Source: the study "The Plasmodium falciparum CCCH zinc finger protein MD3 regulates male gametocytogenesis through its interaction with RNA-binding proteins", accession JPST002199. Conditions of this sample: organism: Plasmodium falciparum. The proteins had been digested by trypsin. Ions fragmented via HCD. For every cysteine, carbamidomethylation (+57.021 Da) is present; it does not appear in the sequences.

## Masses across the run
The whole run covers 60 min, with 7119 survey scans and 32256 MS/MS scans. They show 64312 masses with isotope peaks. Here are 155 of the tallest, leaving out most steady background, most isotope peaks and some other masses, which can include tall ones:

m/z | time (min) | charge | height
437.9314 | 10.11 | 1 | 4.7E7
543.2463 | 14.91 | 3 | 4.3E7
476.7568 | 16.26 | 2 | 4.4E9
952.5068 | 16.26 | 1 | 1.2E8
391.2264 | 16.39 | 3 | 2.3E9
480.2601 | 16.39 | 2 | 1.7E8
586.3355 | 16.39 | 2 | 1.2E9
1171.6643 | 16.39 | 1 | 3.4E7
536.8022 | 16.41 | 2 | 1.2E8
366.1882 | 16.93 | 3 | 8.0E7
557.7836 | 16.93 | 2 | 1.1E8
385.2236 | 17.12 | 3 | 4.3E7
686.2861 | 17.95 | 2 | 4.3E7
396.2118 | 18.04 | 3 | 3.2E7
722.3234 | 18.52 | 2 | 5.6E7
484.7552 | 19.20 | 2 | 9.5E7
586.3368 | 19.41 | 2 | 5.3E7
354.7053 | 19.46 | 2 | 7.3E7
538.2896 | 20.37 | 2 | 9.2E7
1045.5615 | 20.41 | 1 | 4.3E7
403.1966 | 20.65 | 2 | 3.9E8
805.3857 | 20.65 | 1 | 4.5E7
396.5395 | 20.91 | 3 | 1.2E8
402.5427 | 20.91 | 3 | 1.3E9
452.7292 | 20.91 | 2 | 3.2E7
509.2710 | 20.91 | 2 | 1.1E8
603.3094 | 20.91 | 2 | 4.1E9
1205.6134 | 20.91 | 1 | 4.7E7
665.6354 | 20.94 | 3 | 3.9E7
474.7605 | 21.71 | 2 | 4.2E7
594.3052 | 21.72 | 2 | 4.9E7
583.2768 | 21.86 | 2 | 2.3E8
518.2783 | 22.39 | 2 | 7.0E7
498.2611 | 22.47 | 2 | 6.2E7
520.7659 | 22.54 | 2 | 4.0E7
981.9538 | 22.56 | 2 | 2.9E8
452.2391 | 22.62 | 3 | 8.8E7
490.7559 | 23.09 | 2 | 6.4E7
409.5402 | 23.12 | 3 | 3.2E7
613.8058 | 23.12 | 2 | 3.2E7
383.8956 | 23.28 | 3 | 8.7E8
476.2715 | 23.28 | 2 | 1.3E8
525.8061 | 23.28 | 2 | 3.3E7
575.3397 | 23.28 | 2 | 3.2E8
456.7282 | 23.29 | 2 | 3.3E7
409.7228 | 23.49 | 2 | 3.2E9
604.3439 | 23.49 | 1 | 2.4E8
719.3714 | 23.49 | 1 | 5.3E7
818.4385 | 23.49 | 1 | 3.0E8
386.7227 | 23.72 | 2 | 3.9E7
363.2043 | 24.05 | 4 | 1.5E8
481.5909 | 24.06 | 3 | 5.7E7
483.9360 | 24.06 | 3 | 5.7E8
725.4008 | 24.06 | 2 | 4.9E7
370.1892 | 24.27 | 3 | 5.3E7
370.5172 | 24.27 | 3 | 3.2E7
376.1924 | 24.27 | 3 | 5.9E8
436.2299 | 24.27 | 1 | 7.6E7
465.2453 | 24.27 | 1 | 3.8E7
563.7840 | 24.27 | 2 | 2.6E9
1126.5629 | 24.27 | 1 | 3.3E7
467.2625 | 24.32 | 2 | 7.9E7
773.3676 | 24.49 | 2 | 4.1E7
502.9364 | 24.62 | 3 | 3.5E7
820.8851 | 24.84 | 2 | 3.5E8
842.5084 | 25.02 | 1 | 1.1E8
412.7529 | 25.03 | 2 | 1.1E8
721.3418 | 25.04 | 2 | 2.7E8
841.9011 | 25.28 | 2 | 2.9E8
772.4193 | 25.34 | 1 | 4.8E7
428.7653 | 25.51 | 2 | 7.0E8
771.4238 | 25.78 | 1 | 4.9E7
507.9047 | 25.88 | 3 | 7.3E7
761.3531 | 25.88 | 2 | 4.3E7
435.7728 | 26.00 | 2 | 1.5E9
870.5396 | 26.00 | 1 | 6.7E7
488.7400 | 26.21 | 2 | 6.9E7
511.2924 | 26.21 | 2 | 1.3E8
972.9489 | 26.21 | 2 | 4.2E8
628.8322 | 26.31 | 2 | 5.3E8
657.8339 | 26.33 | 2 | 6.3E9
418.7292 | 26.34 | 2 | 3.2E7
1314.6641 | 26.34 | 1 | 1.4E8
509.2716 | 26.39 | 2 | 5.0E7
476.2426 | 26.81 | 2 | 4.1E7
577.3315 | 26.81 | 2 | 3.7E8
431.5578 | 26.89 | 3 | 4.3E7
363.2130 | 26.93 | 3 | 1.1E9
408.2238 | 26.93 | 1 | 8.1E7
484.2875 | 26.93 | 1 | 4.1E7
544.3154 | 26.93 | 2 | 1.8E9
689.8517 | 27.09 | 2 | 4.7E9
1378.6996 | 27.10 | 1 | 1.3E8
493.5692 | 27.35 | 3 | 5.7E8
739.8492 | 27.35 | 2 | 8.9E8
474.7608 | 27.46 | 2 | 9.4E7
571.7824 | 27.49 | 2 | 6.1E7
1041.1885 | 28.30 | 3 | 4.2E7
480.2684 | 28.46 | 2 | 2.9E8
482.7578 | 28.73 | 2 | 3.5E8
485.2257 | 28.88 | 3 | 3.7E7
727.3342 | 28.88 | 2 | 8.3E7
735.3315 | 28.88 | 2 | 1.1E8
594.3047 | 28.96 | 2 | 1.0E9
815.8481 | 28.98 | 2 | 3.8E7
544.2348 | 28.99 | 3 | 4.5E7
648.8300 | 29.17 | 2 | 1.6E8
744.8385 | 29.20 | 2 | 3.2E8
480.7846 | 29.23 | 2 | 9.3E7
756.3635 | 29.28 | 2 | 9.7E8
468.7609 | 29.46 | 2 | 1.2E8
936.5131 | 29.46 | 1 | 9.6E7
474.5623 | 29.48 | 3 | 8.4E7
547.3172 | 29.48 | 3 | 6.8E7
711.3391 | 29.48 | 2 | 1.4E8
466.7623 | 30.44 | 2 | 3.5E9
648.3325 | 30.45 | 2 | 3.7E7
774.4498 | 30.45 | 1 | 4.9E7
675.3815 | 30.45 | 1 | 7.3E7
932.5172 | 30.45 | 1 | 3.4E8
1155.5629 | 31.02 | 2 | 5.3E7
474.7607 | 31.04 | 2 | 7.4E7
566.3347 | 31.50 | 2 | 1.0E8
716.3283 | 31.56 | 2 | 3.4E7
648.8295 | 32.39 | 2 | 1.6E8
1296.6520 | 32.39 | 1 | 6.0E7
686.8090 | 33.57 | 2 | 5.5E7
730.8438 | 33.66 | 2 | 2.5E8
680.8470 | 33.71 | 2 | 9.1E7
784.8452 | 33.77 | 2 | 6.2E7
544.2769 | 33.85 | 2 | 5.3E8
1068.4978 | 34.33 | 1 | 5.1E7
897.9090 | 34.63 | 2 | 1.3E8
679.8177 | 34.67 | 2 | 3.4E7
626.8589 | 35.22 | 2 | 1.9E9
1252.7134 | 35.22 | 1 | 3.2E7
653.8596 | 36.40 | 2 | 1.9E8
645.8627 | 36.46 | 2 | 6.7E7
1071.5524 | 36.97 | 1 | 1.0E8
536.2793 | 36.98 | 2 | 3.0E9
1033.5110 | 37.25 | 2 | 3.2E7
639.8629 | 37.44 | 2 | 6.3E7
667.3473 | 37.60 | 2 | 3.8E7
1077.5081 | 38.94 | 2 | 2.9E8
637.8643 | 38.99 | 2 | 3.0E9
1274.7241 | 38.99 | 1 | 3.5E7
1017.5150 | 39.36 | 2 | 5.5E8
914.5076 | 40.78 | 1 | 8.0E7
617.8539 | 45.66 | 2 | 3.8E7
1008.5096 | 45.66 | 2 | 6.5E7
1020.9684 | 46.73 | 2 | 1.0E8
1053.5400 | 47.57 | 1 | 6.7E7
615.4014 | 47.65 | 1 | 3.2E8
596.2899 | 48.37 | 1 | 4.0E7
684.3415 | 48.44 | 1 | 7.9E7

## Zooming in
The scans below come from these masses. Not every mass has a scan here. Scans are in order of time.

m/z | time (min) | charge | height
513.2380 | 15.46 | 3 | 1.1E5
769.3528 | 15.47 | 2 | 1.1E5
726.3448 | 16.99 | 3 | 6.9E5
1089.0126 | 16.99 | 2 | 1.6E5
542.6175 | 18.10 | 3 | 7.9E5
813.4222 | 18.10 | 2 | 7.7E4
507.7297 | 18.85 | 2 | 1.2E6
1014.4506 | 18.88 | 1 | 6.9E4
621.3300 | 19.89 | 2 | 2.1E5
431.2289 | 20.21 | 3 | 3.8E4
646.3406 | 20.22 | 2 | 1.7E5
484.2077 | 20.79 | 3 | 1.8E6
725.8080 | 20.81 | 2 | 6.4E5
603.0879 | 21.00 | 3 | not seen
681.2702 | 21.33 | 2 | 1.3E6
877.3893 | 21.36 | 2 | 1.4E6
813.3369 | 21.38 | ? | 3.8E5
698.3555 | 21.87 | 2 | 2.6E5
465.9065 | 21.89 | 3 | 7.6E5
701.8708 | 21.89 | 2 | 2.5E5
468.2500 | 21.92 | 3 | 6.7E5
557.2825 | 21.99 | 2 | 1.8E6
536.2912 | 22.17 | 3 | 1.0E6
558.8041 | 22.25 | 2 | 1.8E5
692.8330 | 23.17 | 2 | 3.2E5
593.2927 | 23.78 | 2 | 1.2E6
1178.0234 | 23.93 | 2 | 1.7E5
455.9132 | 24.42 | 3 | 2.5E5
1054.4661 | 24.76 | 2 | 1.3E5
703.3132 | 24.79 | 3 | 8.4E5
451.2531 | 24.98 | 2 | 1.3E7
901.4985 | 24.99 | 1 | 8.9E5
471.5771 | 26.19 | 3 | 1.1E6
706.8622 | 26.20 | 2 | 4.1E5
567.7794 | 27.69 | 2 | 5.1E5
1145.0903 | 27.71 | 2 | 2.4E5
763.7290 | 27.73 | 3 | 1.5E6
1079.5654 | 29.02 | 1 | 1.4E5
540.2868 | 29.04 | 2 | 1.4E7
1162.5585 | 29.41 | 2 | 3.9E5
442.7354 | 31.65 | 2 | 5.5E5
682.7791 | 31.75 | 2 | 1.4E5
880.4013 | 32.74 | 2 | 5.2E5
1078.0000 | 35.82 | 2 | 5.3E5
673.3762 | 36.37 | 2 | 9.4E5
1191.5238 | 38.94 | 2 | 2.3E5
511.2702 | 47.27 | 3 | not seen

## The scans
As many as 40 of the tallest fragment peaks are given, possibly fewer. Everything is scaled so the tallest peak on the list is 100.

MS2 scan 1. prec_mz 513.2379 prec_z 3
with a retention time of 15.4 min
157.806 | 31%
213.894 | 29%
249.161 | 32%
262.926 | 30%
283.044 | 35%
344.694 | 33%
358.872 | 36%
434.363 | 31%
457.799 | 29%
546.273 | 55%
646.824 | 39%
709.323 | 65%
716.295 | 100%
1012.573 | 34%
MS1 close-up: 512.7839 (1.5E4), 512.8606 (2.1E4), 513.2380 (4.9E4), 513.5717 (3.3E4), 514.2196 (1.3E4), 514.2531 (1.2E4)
Leading candidate: RNDESNIYENQR
Match confidence: probable, 90%
Assigned peaks:
157.806 | 31% = none
213.894 | 29% = none
249.161 | 32% = none
262.926 | 30% = none
283.044 | 35% = none
344.694 | 33% = none
358.872 | 36% = none
434.363 | 31% = none
457.799 | 29% = none
546.273 | 55% = y4
646.824 | 39% = none
709.323 | 65% = y5
716.295 | 100% = b6
1012.573 | 34% = none

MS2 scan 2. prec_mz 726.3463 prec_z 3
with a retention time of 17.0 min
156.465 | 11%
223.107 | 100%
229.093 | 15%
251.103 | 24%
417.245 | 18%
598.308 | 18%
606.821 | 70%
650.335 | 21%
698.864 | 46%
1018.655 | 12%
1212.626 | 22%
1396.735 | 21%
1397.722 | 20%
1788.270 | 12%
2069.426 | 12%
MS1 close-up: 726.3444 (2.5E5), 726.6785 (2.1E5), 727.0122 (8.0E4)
Leading candidate: SYSTNNNPSPNDNLNKGNVK
Match confidence: probable, 90%
Assigned peaks:
156.465 | 11% = none
223.107 | 100% = a2
229.093 | 15% = int. NN
251.103 | 24% = b2
417.245 | 18% = y4
598.308 | 18% = y11-NH3 2+
606.821 | 70% = y11 2+
650.335 | 21% = y12 2+
698.864 | 46% = y13 2+
1018.655 | 12% = none
1212.626 | 22% = y11
1396.735 | 21% = y13
1397.722 | 20% = none
1788.270 | 12% = none
2069.426 | 12% = none

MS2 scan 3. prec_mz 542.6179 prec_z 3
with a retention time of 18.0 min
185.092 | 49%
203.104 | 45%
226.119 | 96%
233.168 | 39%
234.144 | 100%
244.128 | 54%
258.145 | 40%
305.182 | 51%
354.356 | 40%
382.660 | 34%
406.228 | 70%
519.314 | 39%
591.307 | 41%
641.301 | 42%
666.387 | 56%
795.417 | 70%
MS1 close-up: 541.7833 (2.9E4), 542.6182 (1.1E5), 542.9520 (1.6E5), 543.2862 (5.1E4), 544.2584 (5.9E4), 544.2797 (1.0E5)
Leading candidate: DKTTEKQEFITASK
Match confidence: confident, 99%
Assigned peaks:
185.092 | 49% = int. TT-H2O
203.104 | 45% = int. TT
226.119 | 96% = b2-H2O
233.168 | 39% = none
234.144 | 100% = y2
244.128 | 54% = b2
258.145 | 40% = int. EK
305.182 | 51% = y3
354.356 | 40% = none
382.660 | 34% = none
406.228 | 70% = y4
519.314 | 39% = y5
591.307 | 41% = none
641.301 | 42% = none
666.387 | 56% = y6
795.417 | 70% = y7

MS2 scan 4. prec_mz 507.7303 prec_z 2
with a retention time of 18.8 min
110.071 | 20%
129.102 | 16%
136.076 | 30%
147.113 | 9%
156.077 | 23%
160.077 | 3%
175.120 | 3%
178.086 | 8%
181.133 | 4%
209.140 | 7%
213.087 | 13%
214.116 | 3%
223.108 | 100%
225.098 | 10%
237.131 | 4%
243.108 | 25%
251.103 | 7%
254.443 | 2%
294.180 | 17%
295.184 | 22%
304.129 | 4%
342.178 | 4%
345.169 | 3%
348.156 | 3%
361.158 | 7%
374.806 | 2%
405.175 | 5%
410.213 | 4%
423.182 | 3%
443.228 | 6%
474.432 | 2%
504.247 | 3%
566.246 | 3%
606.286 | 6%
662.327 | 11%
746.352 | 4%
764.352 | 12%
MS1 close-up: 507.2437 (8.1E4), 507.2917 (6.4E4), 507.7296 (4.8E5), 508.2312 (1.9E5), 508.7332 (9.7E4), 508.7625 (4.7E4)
Leading candidate: SYGTYTVSH
Match confidence: confident, 99%
Assigned peaks:
110.071 | 20% = imm H
129.102 | 16% = none
136.076 | 30% = imm Y
147.113 | 9% = none
156.077 | 23% = y1
160.077 | 3% = none
175.120 | 3% = none
178.086 | 8% = none
181.133 | 4% = none
209.140 | 7% = none
213.087 | 13% = none
214.116 | 3% = none
223.108 | 100% = a2
225.098 | 10% = y2-H2O
237.131 | 4% = none
243.108 | 25% = y2
251.103 | 7% = b2
254.443 | 2% = none
294.180 | 17% = none
295.184 | 22% = none
304.129 | 4% = none
342.178 | 4% = y3
345.169 | 3% = y6-H2O 2+
348.156 | 3% = none
361.158 | 7% = none
374.806 | 2% = none
405.175 | 5% = none
410.213 | 4% = none
423.182 | 3% = none
443.228 | 6% = y4
474.432 | 2% = none
504.247 | 3% = none
566.246 | 3% = none
606.286 | 6% = y5
662.327 | 11% = none
746.352 | 4% = y7-H2O
764.352 | 12% = y7

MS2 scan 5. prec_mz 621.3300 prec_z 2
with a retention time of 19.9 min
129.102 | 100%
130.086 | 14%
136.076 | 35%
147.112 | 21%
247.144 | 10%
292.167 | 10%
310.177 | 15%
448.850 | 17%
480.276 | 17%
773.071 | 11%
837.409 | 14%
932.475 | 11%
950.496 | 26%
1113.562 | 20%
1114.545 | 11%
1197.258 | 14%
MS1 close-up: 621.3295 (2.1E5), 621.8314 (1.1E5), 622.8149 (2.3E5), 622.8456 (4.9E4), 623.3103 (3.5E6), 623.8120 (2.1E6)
Leading candidate: KYINNEGLYK
Match confidence: confident, 99%
Assigned peaks:
129.102 | 100% = y1-H2O
130.086 | 14% = y1-NH3
136.076 | 35% = imm Y
147.112 | 21% = y1
247.144 | 10% = none
292.167 | 10% = b2
310.177 | 15% = y2
448.850 | 17% = none
480.276 | 17% = y4
773.071 | 11% = none
837.409 | 14% = y7
932.475 | 11% = b8
950.496 | 26% = y8
1113.562 | 20% = y9
1114.545 | 11% = none
1197.258 | 14% = none

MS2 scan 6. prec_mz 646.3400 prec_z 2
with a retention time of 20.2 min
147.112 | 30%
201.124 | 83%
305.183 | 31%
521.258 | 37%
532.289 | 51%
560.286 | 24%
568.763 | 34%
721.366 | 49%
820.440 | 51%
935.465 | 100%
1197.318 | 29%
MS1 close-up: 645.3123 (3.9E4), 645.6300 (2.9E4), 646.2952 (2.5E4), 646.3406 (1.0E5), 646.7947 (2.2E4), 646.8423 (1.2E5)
Leading candidate: DIKDVTVSETGK
Match confidence: confident, 99%
Assigned peaks:
147.112 | 30% = y1
201.124 | 83% = a2
305.183 | 31% = y3
521.258 | 37% = y5
532.289 | 51% = y10 2+
560.286 | 24% = none
568.763 | 34% = none
721.366 | 49% = y7
820.440 | 51% = y8
935.465 | 100% = y9
1197.318 | 29% = none

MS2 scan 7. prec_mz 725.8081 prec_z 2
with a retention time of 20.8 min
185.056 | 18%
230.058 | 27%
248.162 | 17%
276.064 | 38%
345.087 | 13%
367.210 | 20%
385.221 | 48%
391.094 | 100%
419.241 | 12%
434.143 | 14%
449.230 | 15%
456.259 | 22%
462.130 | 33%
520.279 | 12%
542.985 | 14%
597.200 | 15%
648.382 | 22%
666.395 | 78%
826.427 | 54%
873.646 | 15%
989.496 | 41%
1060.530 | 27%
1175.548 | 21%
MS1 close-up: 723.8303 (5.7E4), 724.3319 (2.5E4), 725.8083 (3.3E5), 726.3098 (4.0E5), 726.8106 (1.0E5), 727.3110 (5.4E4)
Leading candidate: CDDAYCPLAHTK
Match confidence: confident, 99%
Assigned peaks:
185.056 | 18% = none
230.058 | 27% = none
248.162 | 17% = y2
276.064 | 38% = b2
345.087 | 13% = none
367.210 | 20% = y3-H2O
385.221 | 48% = y3
391.094 | 100% = b3
419.241 | 12% = int. PLAH
434.143 | 14% = none
449.230 | 15% = none
456.259 | 22% = y4
462.130 | 33% = b4
520.279 | 12% = none
542.985 | 14% = none
597.200 | 15% = none
648.382 | 22% = y6-H2O
666.395 | 78% = y6
826.427 | 54% = y7
873.646 | 15% = none
989.496 | 41% = y8
1060.530 | 27% = y9
1175.548 | 21% = y10

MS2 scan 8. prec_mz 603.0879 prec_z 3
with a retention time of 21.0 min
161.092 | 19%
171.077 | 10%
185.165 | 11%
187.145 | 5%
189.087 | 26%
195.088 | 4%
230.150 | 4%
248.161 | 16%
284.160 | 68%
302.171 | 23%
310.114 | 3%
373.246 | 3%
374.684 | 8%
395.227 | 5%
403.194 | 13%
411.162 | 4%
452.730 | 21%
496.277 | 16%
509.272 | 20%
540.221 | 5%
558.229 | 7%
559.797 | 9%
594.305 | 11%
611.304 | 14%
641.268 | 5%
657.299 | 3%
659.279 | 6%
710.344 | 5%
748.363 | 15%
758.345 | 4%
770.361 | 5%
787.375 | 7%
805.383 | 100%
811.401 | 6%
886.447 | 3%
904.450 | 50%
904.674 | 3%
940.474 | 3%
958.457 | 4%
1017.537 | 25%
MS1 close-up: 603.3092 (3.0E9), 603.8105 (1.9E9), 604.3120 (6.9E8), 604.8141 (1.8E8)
Leading candidate: not identified
Seems to contain ions of: STLVGHDTFTK/2 at m/z 603.31, with b2 189.09, y2 248.16, b3 302.17, y3 395.23, y4 496.28, y5 611.30, b7 710.34, y6 748.36, y7 805.38, y8 904.45, b9 958.46, y9 1017.54

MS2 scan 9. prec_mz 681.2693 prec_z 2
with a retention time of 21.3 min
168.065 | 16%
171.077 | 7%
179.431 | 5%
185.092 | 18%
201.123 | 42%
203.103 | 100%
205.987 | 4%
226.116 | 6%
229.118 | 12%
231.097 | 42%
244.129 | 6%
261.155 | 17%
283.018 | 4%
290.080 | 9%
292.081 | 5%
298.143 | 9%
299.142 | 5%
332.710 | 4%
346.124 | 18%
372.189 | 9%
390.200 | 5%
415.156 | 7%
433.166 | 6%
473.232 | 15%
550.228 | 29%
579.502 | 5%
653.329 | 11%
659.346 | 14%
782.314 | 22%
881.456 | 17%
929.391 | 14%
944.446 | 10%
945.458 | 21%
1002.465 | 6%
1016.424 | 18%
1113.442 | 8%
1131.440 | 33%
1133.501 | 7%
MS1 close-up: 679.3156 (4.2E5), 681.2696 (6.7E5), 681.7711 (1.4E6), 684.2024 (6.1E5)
Leading candidate: TEDSFTMCENK
Match confidence: confident, 99%
Assigned peaks:
168.065 | 16% = none
171.077 | 7% = none
179.431 | 5% = none
185.092 | 18% = none
201.123 | 42% = none
203.103 | 100% = a2
205.987 | 4% = none
226.116 | 6% = none
229.118 | 12% = none
231.097 | 42% = b2
244.129 | 6% = y2-NH3
261.155 | 17% = y2
283.018 | 4% = none
290.080 | 9% = int. CE
292.081 | 5% = int. MC
298.143 | 9% = none
299.142 | 5% = none
332.710 | 4% = none
346.124 | 18% = b3
372.189 | 9% = y3-H2O
390.200 | 5% = y3
415.156 | 7% = none
433.166 | 6% = none
473.232 | 15% = none
550.228 | 29% = y4
579.502 | 5% = none
653.329 | 11% = none
659.346 | 14% = none
782.314 | 22% = y6
881.456 | 17% = none
929.391 | 14% = y7
944.446 | 10% = none
945.458 | 21% = none
1002.465 | 6% = none
1016.424 | 18% = y8
1113.442 | 8% = y9-H2O
1131.440 | 33% = y9
1133.501 | 7% = none

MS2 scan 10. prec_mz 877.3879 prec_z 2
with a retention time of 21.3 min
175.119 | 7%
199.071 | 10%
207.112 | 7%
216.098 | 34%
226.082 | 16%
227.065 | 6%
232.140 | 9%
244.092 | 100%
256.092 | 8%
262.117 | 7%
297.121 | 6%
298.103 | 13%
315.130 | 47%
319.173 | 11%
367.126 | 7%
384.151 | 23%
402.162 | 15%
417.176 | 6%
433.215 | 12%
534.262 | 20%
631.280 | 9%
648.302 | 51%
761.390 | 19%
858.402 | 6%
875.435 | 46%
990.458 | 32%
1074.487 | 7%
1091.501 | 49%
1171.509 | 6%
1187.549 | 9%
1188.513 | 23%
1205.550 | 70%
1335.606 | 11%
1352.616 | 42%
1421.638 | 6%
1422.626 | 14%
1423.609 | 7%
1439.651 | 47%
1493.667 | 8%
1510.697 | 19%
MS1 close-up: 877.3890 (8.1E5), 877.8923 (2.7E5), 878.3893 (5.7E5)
Leading candidate: NEASFNTDNINTNSGR
Match confidence: confident, 99%
Assigned peaks:
175.119 | 7% = y1
199.071 | 10% = none
207.112 | 7% = none
216.098 | 34% = a2
226.082 | 16% = b2-H2O
227.065 | 6% = b2-NH3
232.140 | 9% = y2
244.092 | 100% = b2
256.092 | 8% = none
262.117 | 7% = int. FN
297.121 | 6% = b3-H2O
298.103 | 13% = b3-NH3
315.130 | 47% = b3
319.173 | 11% = y3
367.126 | 7% = none
384.151 | 23% = b4-H2O
402.162 | 15% = b4
417.176 | 6% = int. NTNS
433.215 | 12% = y4
534.262 | 20% = y5
631.280 | 9% = y6-NH3
648.302 | 51% = y6
761.390 | 19% = y7
858.402 | 6% = y8-NH3
875.435 | 46% = y8
990.458 | 32% = y9
1074.487 | 7% = y10-NH3
1091.501 | 49% = y10
1171.509 | 6% = none
1187.549 | 9% = y11-H2O
1188.513 | 23% = y11-NH3
1205.550 | 70% = y11
1335.606 | 11% = none
1352.616 | 42% = y12
1421.638 | 6% = y13-H2O
1422.626 | 14% = y13-NH3
1423.609 | 7% = none
1439.651 | 47% = y13
1493.667 | 8% = y14-NH3
1510.697 | 19% = y14

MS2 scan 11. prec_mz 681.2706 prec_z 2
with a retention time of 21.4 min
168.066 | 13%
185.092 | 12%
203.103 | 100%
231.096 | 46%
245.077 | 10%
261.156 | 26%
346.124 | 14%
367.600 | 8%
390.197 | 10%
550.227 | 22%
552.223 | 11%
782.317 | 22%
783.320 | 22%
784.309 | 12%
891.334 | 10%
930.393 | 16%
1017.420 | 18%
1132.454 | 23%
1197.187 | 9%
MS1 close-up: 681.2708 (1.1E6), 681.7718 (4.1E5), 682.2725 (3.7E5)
Same precursor as scan 9 and at about the same time. Shared peaks include that scan's b2, b3, y2, y3, y4 and y6.
Leading candidate: TEDSFTMCENK
Match confidence: confident, 99%
Assigned peaks:
168.066 | 13% = none
185.092 | 12% = none
203.103 | 100% = a2
231.096 | 46% = b2
245.077 | 10% = int. ED
261.156 | 26% = y2
346.124 | 14% = b3
367.600 | 8% = none
390.197 | 10% = y3
550.227 | 22% = y4
552.223 | 11% = none
782.317 | 22% = y6
783.320 | 22% = y6 13C
784.309 | 12% = none
891.334 | 10% = none
930.393 | 16% = none
1017.420 | 18% = none
1132.454 | 23% = none
1197.187 | 9% = none

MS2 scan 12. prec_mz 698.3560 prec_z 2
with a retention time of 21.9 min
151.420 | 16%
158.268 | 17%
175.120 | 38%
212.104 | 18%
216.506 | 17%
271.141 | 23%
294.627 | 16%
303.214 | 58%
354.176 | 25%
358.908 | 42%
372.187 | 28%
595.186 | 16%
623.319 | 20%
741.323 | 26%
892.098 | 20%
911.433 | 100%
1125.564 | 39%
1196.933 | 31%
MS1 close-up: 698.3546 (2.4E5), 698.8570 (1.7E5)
Leading candidate: AAQTIGICYDKR
Match confidence: confident, 99%
Assigned peaks:
151.420 | 16% = none
158.268 | 17% = none
175.120 | 38% = y1
212.104 | 18% = none
216.506 | 17% = none
271.141 | 23% = b3
294.627 | 16% = none
303.214 | 58% = y2
354.176 | 25% = b4-H2O
358.908 | 42% = none
372.187 | 28% = b4
595.186 | 16% = none
623.319 | 20% = none
741.323 | 26% = y5
892.098 | 20% = none
911.433 | 100% = y7
1125.564 | 39% = y9
1196.933 | 31% = none

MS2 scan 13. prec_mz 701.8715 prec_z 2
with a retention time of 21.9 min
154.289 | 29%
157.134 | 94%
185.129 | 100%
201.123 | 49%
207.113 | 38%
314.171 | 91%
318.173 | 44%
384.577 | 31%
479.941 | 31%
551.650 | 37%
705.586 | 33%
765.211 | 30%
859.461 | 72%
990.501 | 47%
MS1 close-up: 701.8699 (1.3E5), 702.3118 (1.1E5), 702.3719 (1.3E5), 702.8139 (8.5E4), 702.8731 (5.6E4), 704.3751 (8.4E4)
Leading candidate: AIEVMNGKEINGK
Match confidence: probable, 90%
Assigned peaks:
154.289 | 29% = none
157.134 | 94% = a2
185.129 | 100% = b2
201.123 | 49% = none
207.113 | 38% = none
314.171 | 91% = b3
318.173 | 44% = y3
384.577 | 31% = none
479.941 | 31% = none
551.650 | 37% = none
705.586 | 33% = none
765.211 | 30% = none
859.461 | 72% = y8
990.501 | 47% = y9

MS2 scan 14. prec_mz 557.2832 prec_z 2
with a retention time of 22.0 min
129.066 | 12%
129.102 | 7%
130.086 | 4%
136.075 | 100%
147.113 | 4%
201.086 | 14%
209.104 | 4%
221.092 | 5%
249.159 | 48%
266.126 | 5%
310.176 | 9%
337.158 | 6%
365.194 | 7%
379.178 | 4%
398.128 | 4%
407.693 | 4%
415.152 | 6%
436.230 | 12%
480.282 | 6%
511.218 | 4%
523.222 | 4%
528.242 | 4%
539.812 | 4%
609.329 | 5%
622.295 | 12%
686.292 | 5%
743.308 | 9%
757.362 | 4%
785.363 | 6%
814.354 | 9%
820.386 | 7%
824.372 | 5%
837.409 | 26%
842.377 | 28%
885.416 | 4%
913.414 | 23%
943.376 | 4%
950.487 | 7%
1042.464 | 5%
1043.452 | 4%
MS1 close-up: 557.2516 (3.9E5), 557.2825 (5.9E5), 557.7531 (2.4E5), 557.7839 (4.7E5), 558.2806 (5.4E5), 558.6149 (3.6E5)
Compared with scan 5, this peptide measures about 128.09 Da lighter. Shared peaks include that scan's y1, y2, y4, y7 and y8.
Leading candidate: YINNEGLYK
Match confidence: confident, 99%
Assigned peaks:
129.066 | 12% = none
129.102 | 7% = y1-H2O
130.086 | 4% = y1-NH3
136.075 | 100% = imm Y
147.113 | 4% = y1
201.086 | 14% = none
209.104 | 4% = none
221.092 | 5% = none
249.159 | 48% = a2
266.126 | 5% = none
310.176 | 9% = y2
337.158 | 6% = none
365.194 | 7% = none
379.178 | 4% = none
398.128 | 4% = none
407.693 | 4% = none
415.152 | 6% = none
436.230 | 12% = none
480.282 | 6% = y4
511.218 | 4% = none
523.222 | 4% = none
528.242 | 4% = none
539.812 | 4% = none
609.329 | 5% = y5
622.295 | 12% = none
686.292 | 5% = none
743.308 | 9% = none
757.362 | 4% = none
785.363 | 6% = none
814.354 | 9% = none
820.386 | 7% = y7-NH3
824.372 | 5% = none
837.409 | 26% = y7
842.377 | 28% = none
885.416 | 4% = none
913.414 | 23% = none
943.376 | 4% = none
950.487 | 7% = y8
1042.464 | 5% = none
1043.452 | 4% = none

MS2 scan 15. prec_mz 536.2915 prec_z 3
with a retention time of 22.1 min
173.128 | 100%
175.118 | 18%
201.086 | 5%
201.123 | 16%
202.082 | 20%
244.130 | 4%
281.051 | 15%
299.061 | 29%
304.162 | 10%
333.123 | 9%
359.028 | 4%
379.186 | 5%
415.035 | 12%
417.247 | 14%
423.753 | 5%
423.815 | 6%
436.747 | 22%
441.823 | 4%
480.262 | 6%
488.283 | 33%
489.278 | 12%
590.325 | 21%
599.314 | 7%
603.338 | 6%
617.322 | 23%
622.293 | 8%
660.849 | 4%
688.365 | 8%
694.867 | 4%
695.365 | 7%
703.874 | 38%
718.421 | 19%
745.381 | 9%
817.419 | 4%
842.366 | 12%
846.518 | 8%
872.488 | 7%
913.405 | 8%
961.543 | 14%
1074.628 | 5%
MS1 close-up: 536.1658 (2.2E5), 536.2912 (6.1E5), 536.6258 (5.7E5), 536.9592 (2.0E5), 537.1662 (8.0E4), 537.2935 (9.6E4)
Leading candidate: SLSNMLDKKTTVNR
Match confidence: confident, 99%
Assigned peaks:
173.128 | 100% = a2
175.118 | 18% = y1
201.086 | 5% = none
201.123 | 16% = b2
202.082 | 20% = int. SN
244.130 | 4% = int. DK
281.051 | 15% = none
299.061 | 29% = none
304.162 | 10% = none
333.123 | 9% = int. SNM
359.028 | 4% = none
379.186 | 5% = none
415.035 | 12% = none
417.247 | 14% = none
423.753 | 5% = none
423.815 | 6% = none
436.747 | 22% = none
441.823 | 4% = none
480.262 | 6% = none
488.283 | 33% = none
489.278 | 12% = y4
590.325 | 21% = y5
599.314 | 7% = none
603.338 | 6% = y10 2+
617.322 | 23% = none
622.293 | 8% = none
660.849 | 4% = none
688.365 | 8% = none
694.867 | 4% = y12-H2O 2+
695.365 | 7% = y12-NH3 2+
703.874 | 38% = y12 2+
718.421 | 19% = y6
745.381 | 9% = none
817.419 | 4% = none
842.366 | 12% = none
846.518 | 8% = y7
872.488 | 7% = none
913.405 | 8% = none
961.543 | 14% = y8
1074.628 | 5% = y9

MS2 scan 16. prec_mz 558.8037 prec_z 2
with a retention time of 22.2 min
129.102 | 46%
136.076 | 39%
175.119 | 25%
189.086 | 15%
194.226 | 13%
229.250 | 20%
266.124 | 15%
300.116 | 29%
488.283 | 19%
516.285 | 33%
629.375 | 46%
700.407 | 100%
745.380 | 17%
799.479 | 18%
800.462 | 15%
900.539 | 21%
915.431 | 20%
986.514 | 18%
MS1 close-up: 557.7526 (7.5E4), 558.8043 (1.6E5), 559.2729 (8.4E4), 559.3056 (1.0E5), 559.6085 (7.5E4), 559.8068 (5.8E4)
Leading candidate: ESTVALQNVR
Match confidence: confident, 99%
Assigned peaks:
129.102 | 46% = none
136.076 | 39% = none
175.119 | 25% = y1
189.086 | 15% = a2
194.226 | 13% = none
229.250 | 20% = none
266.124 | 15% = none
300.116 | 29% = b3-H2O
488.283 | 19% = none
516.285 | 33% = y4
629.375 | 46% = y5
700.407 | 100% = y6
745.380 | 17% = none
799.479 | 18% = y7
800.462 | 15% = none
900.539 | 21% = y8
915.431 | 20% = none
986.514 | 18% = none

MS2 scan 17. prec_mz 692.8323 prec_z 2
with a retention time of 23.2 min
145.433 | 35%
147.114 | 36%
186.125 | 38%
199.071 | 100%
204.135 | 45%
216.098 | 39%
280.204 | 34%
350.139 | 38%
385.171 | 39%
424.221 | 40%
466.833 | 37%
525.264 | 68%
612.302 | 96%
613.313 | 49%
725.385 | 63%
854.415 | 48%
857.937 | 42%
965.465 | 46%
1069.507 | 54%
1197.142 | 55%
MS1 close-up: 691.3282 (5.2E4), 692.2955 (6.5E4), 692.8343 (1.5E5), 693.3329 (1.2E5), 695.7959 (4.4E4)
Leading candidate: ESVSQEISTGYGK
Match confidence: confident, 99%
Assigned peaks:
145.433 | 35% = none
147.114 | 36% = y1
186.125 | 38% = y2-H2O
199.071 | 100% = b2-H2O
204.135 | 45% = y2
216.098 | 39% = int. SQ
280.204 | 34% = none
350.139 | 38% = none
385.171 | 39% = b4-H2O
424.221 | 40% = y4
466.833 | 37% = none
525.264 | 68% = y5
612.302 | 96% = y6
613.313 | 49% = none
725.385 | 63% = y7
854.415 | 48% = y8
857.937 | 42% = none
965.465 | 46% = y9-NH3
1069.507 | 54% = y10
1197.142 | 55% = none

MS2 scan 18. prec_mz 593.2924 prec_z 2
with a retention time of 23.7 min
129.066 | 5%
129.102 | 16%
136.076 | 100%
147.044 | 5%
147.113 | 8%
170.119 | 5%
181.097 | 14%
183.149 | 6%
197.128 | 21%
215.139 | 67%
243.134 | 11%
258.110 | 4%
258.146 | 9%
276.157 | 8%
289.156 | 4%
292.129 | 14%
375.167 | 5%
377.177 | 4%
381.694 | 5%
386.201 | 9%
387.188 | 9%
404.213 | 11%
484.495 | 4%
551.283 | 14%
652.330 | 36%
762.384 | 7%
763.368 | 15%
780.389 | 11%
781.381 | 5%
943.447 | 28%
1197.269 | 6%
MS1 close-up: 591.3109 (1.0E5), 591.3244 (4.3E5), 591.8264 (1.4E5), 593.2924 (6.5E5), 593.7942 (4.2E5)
Leading candidate: EIYQTFQEK
Match confidence: confident, 99%
Assigned peaks:
129.066 | 5% = none
129.102 | 16% = y1-H2O
136.076 | 100% = imm Y
147.044 | 5% = none
147.113 | 8% = y1
170.119 | 5% = none
181.097 | 14% = none
183.149 | 6% = none
197.128 | 21% = none
215.139 | 67% = a2
243.134 | 11% = b2
258.110 | 4% = int. QE
258.146 | 9% = y2-H2O
276.157 | 8% = y2
289.156 | 4% = none
292.129 | 14% = int. YQ
375.167 | 5% = none
377.177 | 4% = none
381.694 | 5% = y6-H2O 2+
386.201 | 9% = y3-H2O
387.188 | 9% = y3-NH3
404.213 | 11% = y3
484.495 | 4% = none
551.283 | 14% = y4
652.330 | 36% = y5
762.384 | 7% = y6-H2O
763.368 | 15% = y6-NH3
780.389 | 11% = y6
781.381 | 5% = none
943.447 | 28% = y7
1197.269 | 6% = none

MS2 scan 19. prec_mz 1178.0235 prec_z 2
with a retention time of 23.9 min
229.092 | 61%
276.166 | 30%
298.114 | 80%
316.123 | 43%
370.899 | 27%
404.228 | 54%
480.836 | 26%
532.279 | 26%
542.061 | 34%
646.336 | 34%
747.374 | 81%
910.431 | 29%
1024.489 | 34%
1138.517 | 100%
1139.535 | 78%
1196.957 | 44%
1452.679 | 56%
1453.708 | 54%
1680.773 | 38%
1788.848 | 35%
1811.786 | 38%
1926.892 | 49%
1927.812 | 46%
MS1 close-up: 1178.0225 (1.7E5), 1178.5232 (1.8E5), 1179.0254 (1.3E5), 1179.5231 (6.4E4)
Leading candidate: NNSIDMNNSNINNYTNQQTR
Match confidence: confident, 99%
Assigned peaks:
229.092 | 61% = b2
276.166 | 30% = y2
298.114 | 80% = b3-H2O
316.123 | 43% = b3
370.899 | 27% = none
404.228 | 54% = y3
480.836 | 26% = none
532.279 | 26% = y4
542.061 | 34% = none
646.336 | 34% = y5
747.374 | 81% = y6
910.431 | 29% = y7
1024.489 | 34% = y8
1138.517 | 100% = y9
1139.535 | 78% = none
1196.957 | 44% = none
1452.679 | 56% = y12
1453.708 | 54% = none
1680.773 | 38% = y14
1788.848 | 35% = none
1811.786 | 38% = y15
1926.892 | 49% = none
1927.812 | 46% = none

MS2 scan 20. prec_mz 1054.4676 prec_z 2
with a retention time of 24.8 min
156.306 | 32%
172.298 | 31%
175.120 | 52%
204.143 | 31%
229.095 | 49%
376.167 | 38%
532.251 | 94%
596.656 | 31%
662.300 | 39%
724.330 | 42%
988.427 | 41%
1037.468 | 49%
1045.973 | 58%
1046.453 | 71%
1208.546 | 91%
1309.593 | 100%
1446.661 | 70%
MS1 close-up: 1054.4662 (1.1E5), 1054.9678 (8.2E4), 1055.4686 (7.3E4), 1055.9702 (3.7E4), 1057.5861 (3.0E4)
Leading candidate: NNFTNAHTGYLNNDMPER
Match confidence: probable, 90%
Assigned peaks:
156.306 | 32% = none
172.298 | 31% = none
175.120 | 52% = y1
204.143 | 31% = none
229.095 | 49% = b2
376.167 | 38% = b3
532.251 | 94% = y4
596.656 | 31% = none
662.300 | 39% = b6
724.330 | 42% = none
988.427 | 41% = none
1037.468 | 49% = none
1045.973 | 58% = parent-NH3 2+
1046.453 | 71% = none
1208.546 | 91% = y10
1309.593 | 100% = y11
1446.661 | 70% = y12

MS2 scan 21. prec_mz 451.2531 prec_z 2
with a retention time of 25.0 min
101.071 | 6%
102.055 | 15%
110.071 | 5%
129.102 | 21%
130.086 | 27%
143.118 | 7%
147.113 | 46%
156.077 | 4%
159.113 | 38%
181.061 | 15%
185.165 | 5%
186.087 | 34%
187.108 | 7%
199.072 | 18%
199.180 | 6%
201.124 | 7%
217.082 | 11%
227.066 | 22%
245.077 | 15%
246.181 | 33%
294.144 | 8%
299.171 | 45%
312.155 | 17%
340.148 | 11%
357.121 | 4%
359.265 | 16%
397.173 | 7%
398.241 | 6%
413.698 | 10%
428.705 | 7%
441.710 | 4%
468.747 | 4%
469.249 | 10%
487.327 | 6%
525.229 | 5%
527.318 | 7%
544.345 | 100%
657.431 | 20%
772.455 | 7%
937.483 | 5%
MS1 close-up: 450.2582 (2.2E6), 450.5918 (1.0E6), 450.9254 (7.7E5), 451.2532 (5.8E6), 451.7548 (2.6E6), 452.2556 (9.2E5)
Leading candidate: EDIGQIVK
Match confidence: confident, 99%
Assigned peaks:
101.071 | 6% = imm Q
102.055 | 15% = a1
110.071 | 5% = none
129.102 | 21% = y1-H2O
130.086 | 27% = y1-NH3
143.118 | 7% = none
147.113 | 46% = y1
156.077 | 4% = none
159.113 | 38% = none
181.061 | 15% = none
185.165 | 5% = none
186.087 | 34% = int. GQ
187.108 | 7% = none
199.072 | 18% = none
199.180 | 6% = none
201.124 | 7% = none
217.082 | 11% = a2
227.066 | 22% = b2-H2O
245.077 | 15% = b2
246.181 | 33% = y2
294.144 | 8% = none
299.171 | 45% = int. IGQ
312.155 | 17% = none
340.148 | 11% = b3-H2O
357.121 | 4% = none
359.265 | 16% = y3
397.173 | 7% = b4-H2O
398.241 | 6% = int. GQIV
413.698 | 10% = none
428.705 | 7% = none
441.710 | 4% = none
468.747 | 4% = none
469.249 | 10% = none
487.327 | 6% = y4
525.229 | 5% = b5-H2O
527.318 | 7% = y5-NH3
544.345 | 100% = y5
657.431 | 20% = y6
772.455 | 7% = y7
937.483 | 5% = none

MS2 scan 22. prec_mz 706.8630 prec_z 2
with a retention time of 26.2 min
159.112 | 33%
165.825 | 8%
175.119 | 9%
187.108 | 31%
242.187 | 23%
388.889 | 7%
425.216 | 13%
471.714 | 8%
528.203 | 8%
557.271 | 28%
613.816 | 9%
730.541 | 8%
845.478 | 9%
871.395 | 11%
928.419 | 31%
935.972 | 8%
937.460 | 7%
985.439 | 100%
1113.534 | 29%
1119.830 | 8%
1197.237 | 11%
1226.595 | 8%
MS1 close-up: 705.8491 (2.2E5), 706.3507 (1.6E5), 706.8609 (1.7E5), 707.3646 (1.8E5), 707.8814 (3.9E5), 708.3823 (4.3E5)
Leading candidate: SVLKGGPFSDSYR
Match confidence: confident, 99%
Assigned peaks:
159.112 | 33% = a2
165.825 | 8% = none
175.119 | 9% = y1
187.108 | 31% = b2
242.187 | 23% = int. LK
388.889 | 7% = none
425.216 | 13% = y3
471.714 | 8% = none
528.203 | 8% = none
557.271 | 28% = y10 2+
613.816 | 9% = y11 2+
730.541 | 8% = none
845.478 | 9% = none
871.395 | 11% = y7
928.419 | 31% = y8
935.972 | 8% = none
937.460 | 7% = none
985.439 | 100% = y9
1113.534 | 29% = y10
1119.830 | 8% = none
1197.237 | 11% = none
1226.595 | 8% = none

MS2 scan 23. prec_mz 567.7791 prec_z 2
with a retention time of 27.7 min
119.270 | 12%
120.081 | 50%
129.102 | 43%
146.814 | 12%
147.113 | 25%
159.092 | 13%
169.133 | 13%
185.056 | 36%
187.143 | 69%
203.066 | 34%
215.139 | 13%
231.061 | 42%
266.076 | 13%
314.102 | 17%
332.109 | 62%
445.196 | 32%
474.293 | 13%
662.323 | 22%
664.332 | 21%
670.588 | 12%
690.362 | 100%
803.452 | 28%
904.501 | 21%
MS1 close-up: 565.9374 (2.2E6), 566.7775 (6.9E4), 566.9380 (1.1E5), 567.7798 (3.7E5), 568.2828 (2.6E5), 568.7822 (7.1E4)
Leading candidate: DDTITDDIVK
Match confidence: confident, 99%
Assigned peaks:
119.270 | 12% = none
120.081 | 50% = none
129.102 | 43% = y1-H2O
146.814 | 12% = none
147.113 | 25% = y1
159.092 | 13% = none
169.133 | 13% = none
185.056 | 36% = none
187.143 | 69% = int. TI-CO
203.066 | 34% = a2
215.139 | 13% = int. TI
231.061 | 42% = b2
266.076 | 13% = none
314.102 | 17% = b3-H2O
332.109 | 62% = b3
445.196 | 32% = b4
474.293 | 13% = y4
662.323 | 22% = none
664.332 | 21% = none
670.588 | 12% = none
690.362 | 100% = y6
803.452 | 28% = y7
904.501 | 21% = y8

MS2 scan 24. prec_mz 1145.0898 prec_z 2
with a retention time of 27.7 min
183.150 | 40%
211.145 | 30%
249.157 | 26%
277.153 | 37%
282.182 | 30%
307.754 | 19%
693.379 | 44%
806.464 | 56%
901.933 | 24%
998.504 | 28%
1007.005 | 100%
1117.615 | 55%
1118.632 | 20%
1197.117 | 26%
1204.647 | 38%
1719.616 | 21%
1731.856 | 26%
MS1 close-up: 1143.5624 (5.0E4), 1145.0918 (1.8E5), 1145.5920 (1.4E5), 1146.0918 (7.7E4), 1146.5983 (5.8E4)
Leading candidate: LYPIANGNNQSPVDIKTSETK
Match confidence: probable, 90%
Assigned peaks:
183.150 | 40% = int. PI-CO
211.145 | 30% = int. PI
249.157 | 26% = a2
277.153 | 37% = b2
282.182 | 30% = int. PIA
307.754 | 19% = none
693.379 | 44% = y6
806.464 | 56% = y7
901.933 | 24% = none
998.504 | 28% = y19-NH3 2+
1007.005 | 100% = y19 2+
1117.615 | 55% = y10
1118.632 | 20% = none
1197.117 | 26% = none
1204.647 | 38% = y11
1719.616 | 21% = none
1731.856 | 26% = y16

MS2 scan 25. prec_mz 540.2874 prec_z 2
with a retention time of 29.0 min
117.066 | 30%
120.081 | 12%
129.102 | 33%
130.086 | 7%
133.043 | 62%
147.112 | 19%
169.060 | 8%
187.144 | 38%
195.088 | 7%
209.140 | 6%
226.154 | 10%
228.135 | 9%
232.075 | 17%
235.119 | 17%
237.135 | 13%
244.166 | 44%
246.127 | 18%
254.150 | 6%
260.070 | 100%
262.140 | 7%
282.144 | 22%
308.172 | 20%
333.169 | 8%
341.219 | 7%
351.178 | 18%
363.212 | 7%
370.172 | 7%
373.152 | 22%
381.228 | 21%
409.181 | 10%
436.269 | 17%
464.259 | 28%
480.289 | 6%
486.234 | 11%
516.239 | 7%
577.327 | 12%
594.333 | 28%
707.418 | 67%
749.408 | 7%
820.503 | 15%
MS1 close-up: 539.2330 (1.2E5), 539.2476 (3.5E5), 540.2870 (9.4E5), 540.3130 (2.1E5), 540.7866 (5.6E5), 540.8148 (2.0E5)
Leading candidate: [Acetyl]-GCILNVHPK
Match confidence: confident, 99%
Assigned peaks:
117.066 | 30% = none
120.081 | 12% = none
129.102 | 33% = y1-H2O
130.086 | 7% = y1-NH3
133.043 | 62% = imm C(cam)
147.112 | 19% = y1
169.060 | 8% = none
187.144 | 38% = none
195.088 | 7% = none
209.140 | 6% = int. VH-CO
226.154 | 10% = y2-H2O
228.135 | 9% = int. LN
232.075 | 17% = a2
235.119 | 17% = int. HP
237.135 | 13% = int. VH
244.166 | 44% = y2
246.127 | 18% = none
254.150 | 6% = none
260.070 | 100% = b2
262.140 | 7% = none
282.144 | 22% = none
308.172 | 20% = none
333.169 | 8% = none
341.219 | 7% = int. ILN
351.178 | 18% = int. NVH
363.212 | 7% = y3-H2O
370.172 | 7% = none
373.152 | 22% = b3
381.228 | 21% = y3
409.181 | 10% = none
436.269 | 17% = none
464.259 | 28% = int. LNVH
480.289 | 6% = y4
486.234 | 11% = b4
516.239 | 7% = none
577.327 | 12% = none
594.333 | 28% = y5
707.418 | 67% = y6
749.408 | 7% = none
820.503 | 15% = y7

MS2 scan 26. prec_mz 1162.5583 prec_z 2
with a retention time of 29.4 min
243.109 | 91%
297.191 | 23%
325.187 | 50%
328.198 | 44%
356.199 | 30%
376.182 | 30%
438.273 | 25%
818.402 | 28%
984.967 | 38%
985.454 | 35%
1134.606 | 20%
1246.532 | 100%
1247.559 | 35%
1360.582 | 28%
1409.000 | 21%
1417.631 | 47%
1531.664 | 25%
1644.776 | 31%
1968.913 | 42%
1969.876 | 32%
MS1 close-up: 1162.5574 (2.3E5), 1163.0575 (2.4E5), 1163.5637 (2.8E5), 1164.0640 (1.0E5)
Leading candidate: AGNLPGGIINGNPSEDTNNLNDK
Match confidence: probable, 90%
Assigned peaks:
243.109 | 91% = b3
297.191 | 23% = none
325.187 | 50% = int. NLP
328.198 | 44% = a4
356.199 | 30% = b4
376.182 | 30% = y3
438.273 | 25% = int. PGGII
818.402 | 28% = y7
984.967 | 38% = y19 2+
985.454 | 35% = none
1134.606 | 20% = none
1246.532 | 100% = y11
1247.559 | 35% = none
1360.582 | 28% = y12
1409.000 | 21% = none
1417.631 | 47% = y13
1531.664 | 25% = y14
1644.776 | 31% = y15
1968.913 | 42% = y19
1969.876 | 32% = none

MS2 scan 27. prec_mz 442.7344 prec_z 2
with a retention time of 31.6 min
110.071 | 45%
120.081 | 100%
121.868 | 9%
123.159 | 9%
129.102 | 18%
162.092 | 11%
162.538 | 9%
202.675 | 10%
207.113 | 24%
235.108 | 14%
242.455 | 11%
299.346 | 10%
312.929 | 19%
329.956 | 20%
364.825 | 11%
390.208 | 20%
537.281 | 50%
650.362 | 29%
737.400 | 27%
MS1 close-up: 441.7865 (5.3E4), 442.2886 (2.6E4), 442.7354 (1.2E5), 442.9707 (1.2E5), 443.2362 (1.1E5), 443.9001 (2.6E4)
Leading candidate: FSIFSQR
Match confidence: confident, 98%
Assigned peaks:
110.071 | 45% = none
120.081 | 100% = imm F
121.868 | 9% = none
123.159 | 9% = none
129.102 | 18% = none
162.092 | 11% = none
162.538 | 9% = none
202.675 | 10% = none
207.113 | 24% = a2
235.108 | 14% = b2
242.455 | 11% = none
299.346 | 10% = none
312.929 | 19% = none
329.956 | 20% = none
364.825 | 11% = none
390.208 | 20% = y3
537.281 | 50% = y4
650.362 | 29% = y5
737.400 | 27% = y6

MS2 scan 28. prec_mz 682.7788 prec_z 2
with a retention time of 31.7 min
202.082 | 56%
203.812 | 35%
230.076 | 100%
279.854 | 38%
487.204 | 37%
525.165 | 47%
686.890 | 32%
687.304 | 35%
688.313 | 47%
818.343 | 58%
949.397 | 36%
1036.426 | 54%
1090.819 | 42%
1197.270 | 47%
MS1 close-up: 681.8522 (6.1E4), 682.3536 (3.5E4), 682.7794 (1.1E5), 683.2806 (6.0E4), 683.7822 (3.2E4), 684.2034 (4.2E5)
Leading candidate: NDVSMMYDDFK
Match confidence: confident, 99%
Assigned peaks:
202.082 | 56% = a2
203.812 | 35% = none
230.076 | 100% = b2
279.854 | 38% = none
487.204 | 37% = none
525.165 | 47% = none
686.890 | 32% = none
687.304 | 35% = y5
688.313 | 47% = none
818.343 | 58% = y6
949.397 | 36% = y7
1036.426 | 54% = y8
1090.819 | 42% = none
1197.270 | 47% = none

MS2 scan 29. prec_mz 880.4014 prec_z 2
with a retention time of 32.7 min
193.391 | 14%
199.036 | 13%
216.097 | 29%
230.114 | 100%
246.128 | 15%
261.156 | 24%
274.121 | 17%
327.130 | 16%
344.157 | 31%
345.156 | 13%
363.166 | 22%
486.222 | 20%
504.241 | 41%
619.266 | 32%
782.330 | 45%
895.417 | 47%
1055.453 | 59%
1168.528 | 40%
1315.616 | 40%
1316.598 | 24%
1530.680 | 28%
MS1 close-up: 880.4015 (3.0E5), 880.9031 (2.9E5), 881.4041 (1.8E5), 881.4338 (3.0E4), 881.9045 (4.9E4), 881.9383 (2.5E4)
Leading candidate: TQNTFLCIYDENNK
Match confidence: confident, 99%
Assigned peaks:
193.391 | 14% = none
199.036 | 13% = none
216.097 | 29% = int. NT
230.114 | 100% = b2
246.128 | 15% = int. LC-CO
261.156 | 24% = y2
274.121 | 17% = int. LC
327.130 | 16% = b3-NH3
344.157 | 31% = b3
345.156 | 13% = int. NTF-H2O
363.166 | 22% = int. NTF
486.222 | 20% = y4-H2O
504.241 | 41% = y4
619.266 | 32% = y5
782.330 | 45% = y6
895.417 | 47% = y7
1055.453 | 59% = y8
1168.528 | 40% = y9
1315.616 | 40% = y10
1316.598 | 24% = none
1530.680 | 28% = y12

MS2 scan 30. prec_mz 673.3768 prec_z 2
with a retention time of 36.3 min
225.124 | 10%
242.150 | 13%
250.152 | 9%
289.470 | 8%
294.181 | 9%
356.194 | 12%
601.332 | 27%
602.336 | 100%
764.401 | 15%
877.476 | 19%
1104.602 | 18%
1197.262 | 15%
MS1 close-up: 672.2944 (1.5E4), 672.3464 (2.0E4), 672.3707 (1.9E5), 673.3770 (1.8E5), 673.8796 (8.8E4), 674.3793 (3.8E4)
Leading candidate: IQNIIENNIFK
Match confidence: confident, 99%
Assigned peaks:
225.124 | 10% = b2-NH3
242.150 | 13% = b2
250.152 | 9% = none
289.470 | 8% = none
294.181 | 9% = y2
356.194 | 12% = b3
601.332 | 27% = none
602.336 | 100% = none
764.401 | 15% = y6
877.476 | 19% = y7
1104.602 | 18% = y9
1197.262 | 15% = none

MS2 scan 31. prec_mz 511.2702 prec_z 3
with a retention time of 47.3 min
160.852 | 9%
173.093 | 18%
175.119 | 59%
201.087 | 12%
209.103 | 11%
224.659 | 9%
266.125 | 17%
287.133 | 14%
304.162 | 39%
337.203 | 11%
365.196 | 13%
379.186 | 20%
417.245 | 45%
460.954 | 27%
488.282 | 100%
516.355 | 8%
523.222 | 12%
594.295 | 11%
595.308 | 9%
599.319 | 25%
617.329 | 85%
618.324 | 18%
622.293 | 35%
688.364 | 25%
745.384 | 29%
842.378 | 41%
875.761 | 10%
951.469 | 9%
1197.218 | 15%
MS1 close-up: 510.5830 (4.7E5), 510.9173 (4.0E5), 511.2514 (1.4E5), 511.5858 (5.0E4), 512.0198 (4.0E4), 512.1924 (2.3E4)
Leading candidate: EETIKSVQEIAER
Match confidence: probable, 95%
Assigned peaks:
160.852 | 9% = none
173.093 | 18% = int. AE-CO
175.119 | 59% = y1
201.087 | 12% = int. AE
209.103 | 11% = none
224.659 | 9% = none
266.125 | 17% = none
287.133 | 14% = y2-NH3
304.162 | 39% = y2
337.203 | 11% = none
365.196 | 13% = none
379.186 | 20% = none
417.245 | 45% = none
460.954 | 27% = none
488.282 | 100% = y4
516.355 | 8% = none
523.222 | 12% = none
594.295 | 11% = none
595.308 | 9% = none
599.319 | 25% = y5-H2O
617.329 | 85% = y5
618.324 | 18% = none
622.293 | 35% = none
688.364 | 25% = none
745.384 | 29% = y6
842.378 | 41% = none
875.761 | 10% = none
951.469 | 9% = none
1197.218 | 15% = none

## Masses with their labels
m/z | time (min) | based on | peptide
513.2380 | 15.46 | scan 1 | RNDESNIYENQR
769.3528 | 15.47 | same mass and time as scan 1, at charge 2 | RNDESNIYENQR
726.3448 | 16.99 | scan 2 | SYSTNNNPSPNDNLNKGNVK
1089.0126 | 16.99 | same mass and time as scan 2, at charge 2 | SYSTNNNPSPNDNLNKGNVK
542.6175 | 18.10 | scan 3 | DKTTEKQEFITASK
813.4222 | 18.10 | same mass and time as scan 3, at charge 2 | DKTTEKQEFITASK
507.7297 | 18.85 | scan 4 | SYGTYTVSH
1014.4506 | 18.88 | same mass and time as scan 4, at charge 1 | SYGTYTVSH
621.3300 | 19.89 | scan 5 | KYINNEGLYK
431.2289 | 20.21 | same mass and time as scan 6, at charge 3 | DIKDVTVSETGK
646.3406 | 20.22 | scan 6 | DIKDVTVSETGK
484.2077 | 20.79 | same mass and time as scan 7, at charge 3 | CDDAYCPLAHTK
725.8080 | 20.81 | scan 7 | CDDAYCPLAHTK
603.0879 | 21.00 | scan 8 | unlabelled
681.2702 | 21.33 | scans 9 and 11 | TEDSFTMCENK
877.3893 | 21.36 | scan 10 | NEASFNTDNINTNSGR
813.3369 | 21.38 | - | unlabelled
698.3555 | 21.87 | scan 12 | AAQTIGICYDKR
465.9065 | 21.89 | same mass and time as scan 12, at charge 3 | AAQTIGICYDKR
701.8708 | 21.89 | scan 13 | AIEVMNGKEINGK
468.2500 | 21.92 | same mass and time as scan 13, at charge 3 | AIEVMNGKEINGK
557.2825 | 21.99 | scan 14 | YINNEGLYK
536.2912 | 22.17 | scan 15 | SLSNMLDKKTTVNR
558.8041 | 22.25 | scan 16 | ESTVALQNVR
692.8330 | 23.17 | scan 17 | ESVSQEISTGYGK
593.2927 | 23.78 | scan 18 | EIYQTFQEK
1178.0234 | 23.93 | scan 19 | NNSIDMNNSNINNYTNQQTR
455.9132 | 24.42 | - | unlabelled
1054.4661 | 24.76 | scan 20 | NNFTNAHTGYLNNDMPER
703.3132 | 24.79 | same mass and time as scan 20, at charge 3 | NNFTNAHTGYLNNDMPER
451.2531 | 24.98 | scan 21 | EDIGQIVK
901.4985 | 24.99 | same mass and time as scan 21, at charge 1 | EDIGQIVK
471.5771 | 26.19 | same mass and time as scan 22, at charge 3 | SVLKGGPFSDSYR
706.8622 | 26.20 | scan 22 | SVLKGGPFSDSYR
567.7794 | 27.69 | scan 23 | DDTITDDIVK
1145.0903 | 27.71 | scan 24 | LYPIANGNNQSPVDIKTSETK
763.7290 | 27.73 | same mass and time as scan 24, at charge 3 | LYPIANGNNQSPVDIKTSETK
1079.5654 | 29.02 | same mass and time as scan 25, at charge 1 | [Acetyl]-GCILNVHPK
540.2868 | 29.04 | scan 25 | [Acetyl]-GCILNVHPK
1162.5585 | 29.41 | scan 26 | AGNLPGGIINGNPSEDTNNLNDK
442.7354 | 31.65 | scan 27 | FSIFSQR
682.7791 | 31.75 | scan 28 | NDVSMMYDDFK
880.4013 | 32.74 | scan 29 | TQNTFLCIYDENNK
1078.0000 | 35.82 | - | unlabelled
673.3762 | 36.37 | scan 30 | IQNIIENNIFK
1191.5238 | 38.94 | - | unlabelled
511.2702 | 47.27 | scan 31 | EETIKSVQEIAER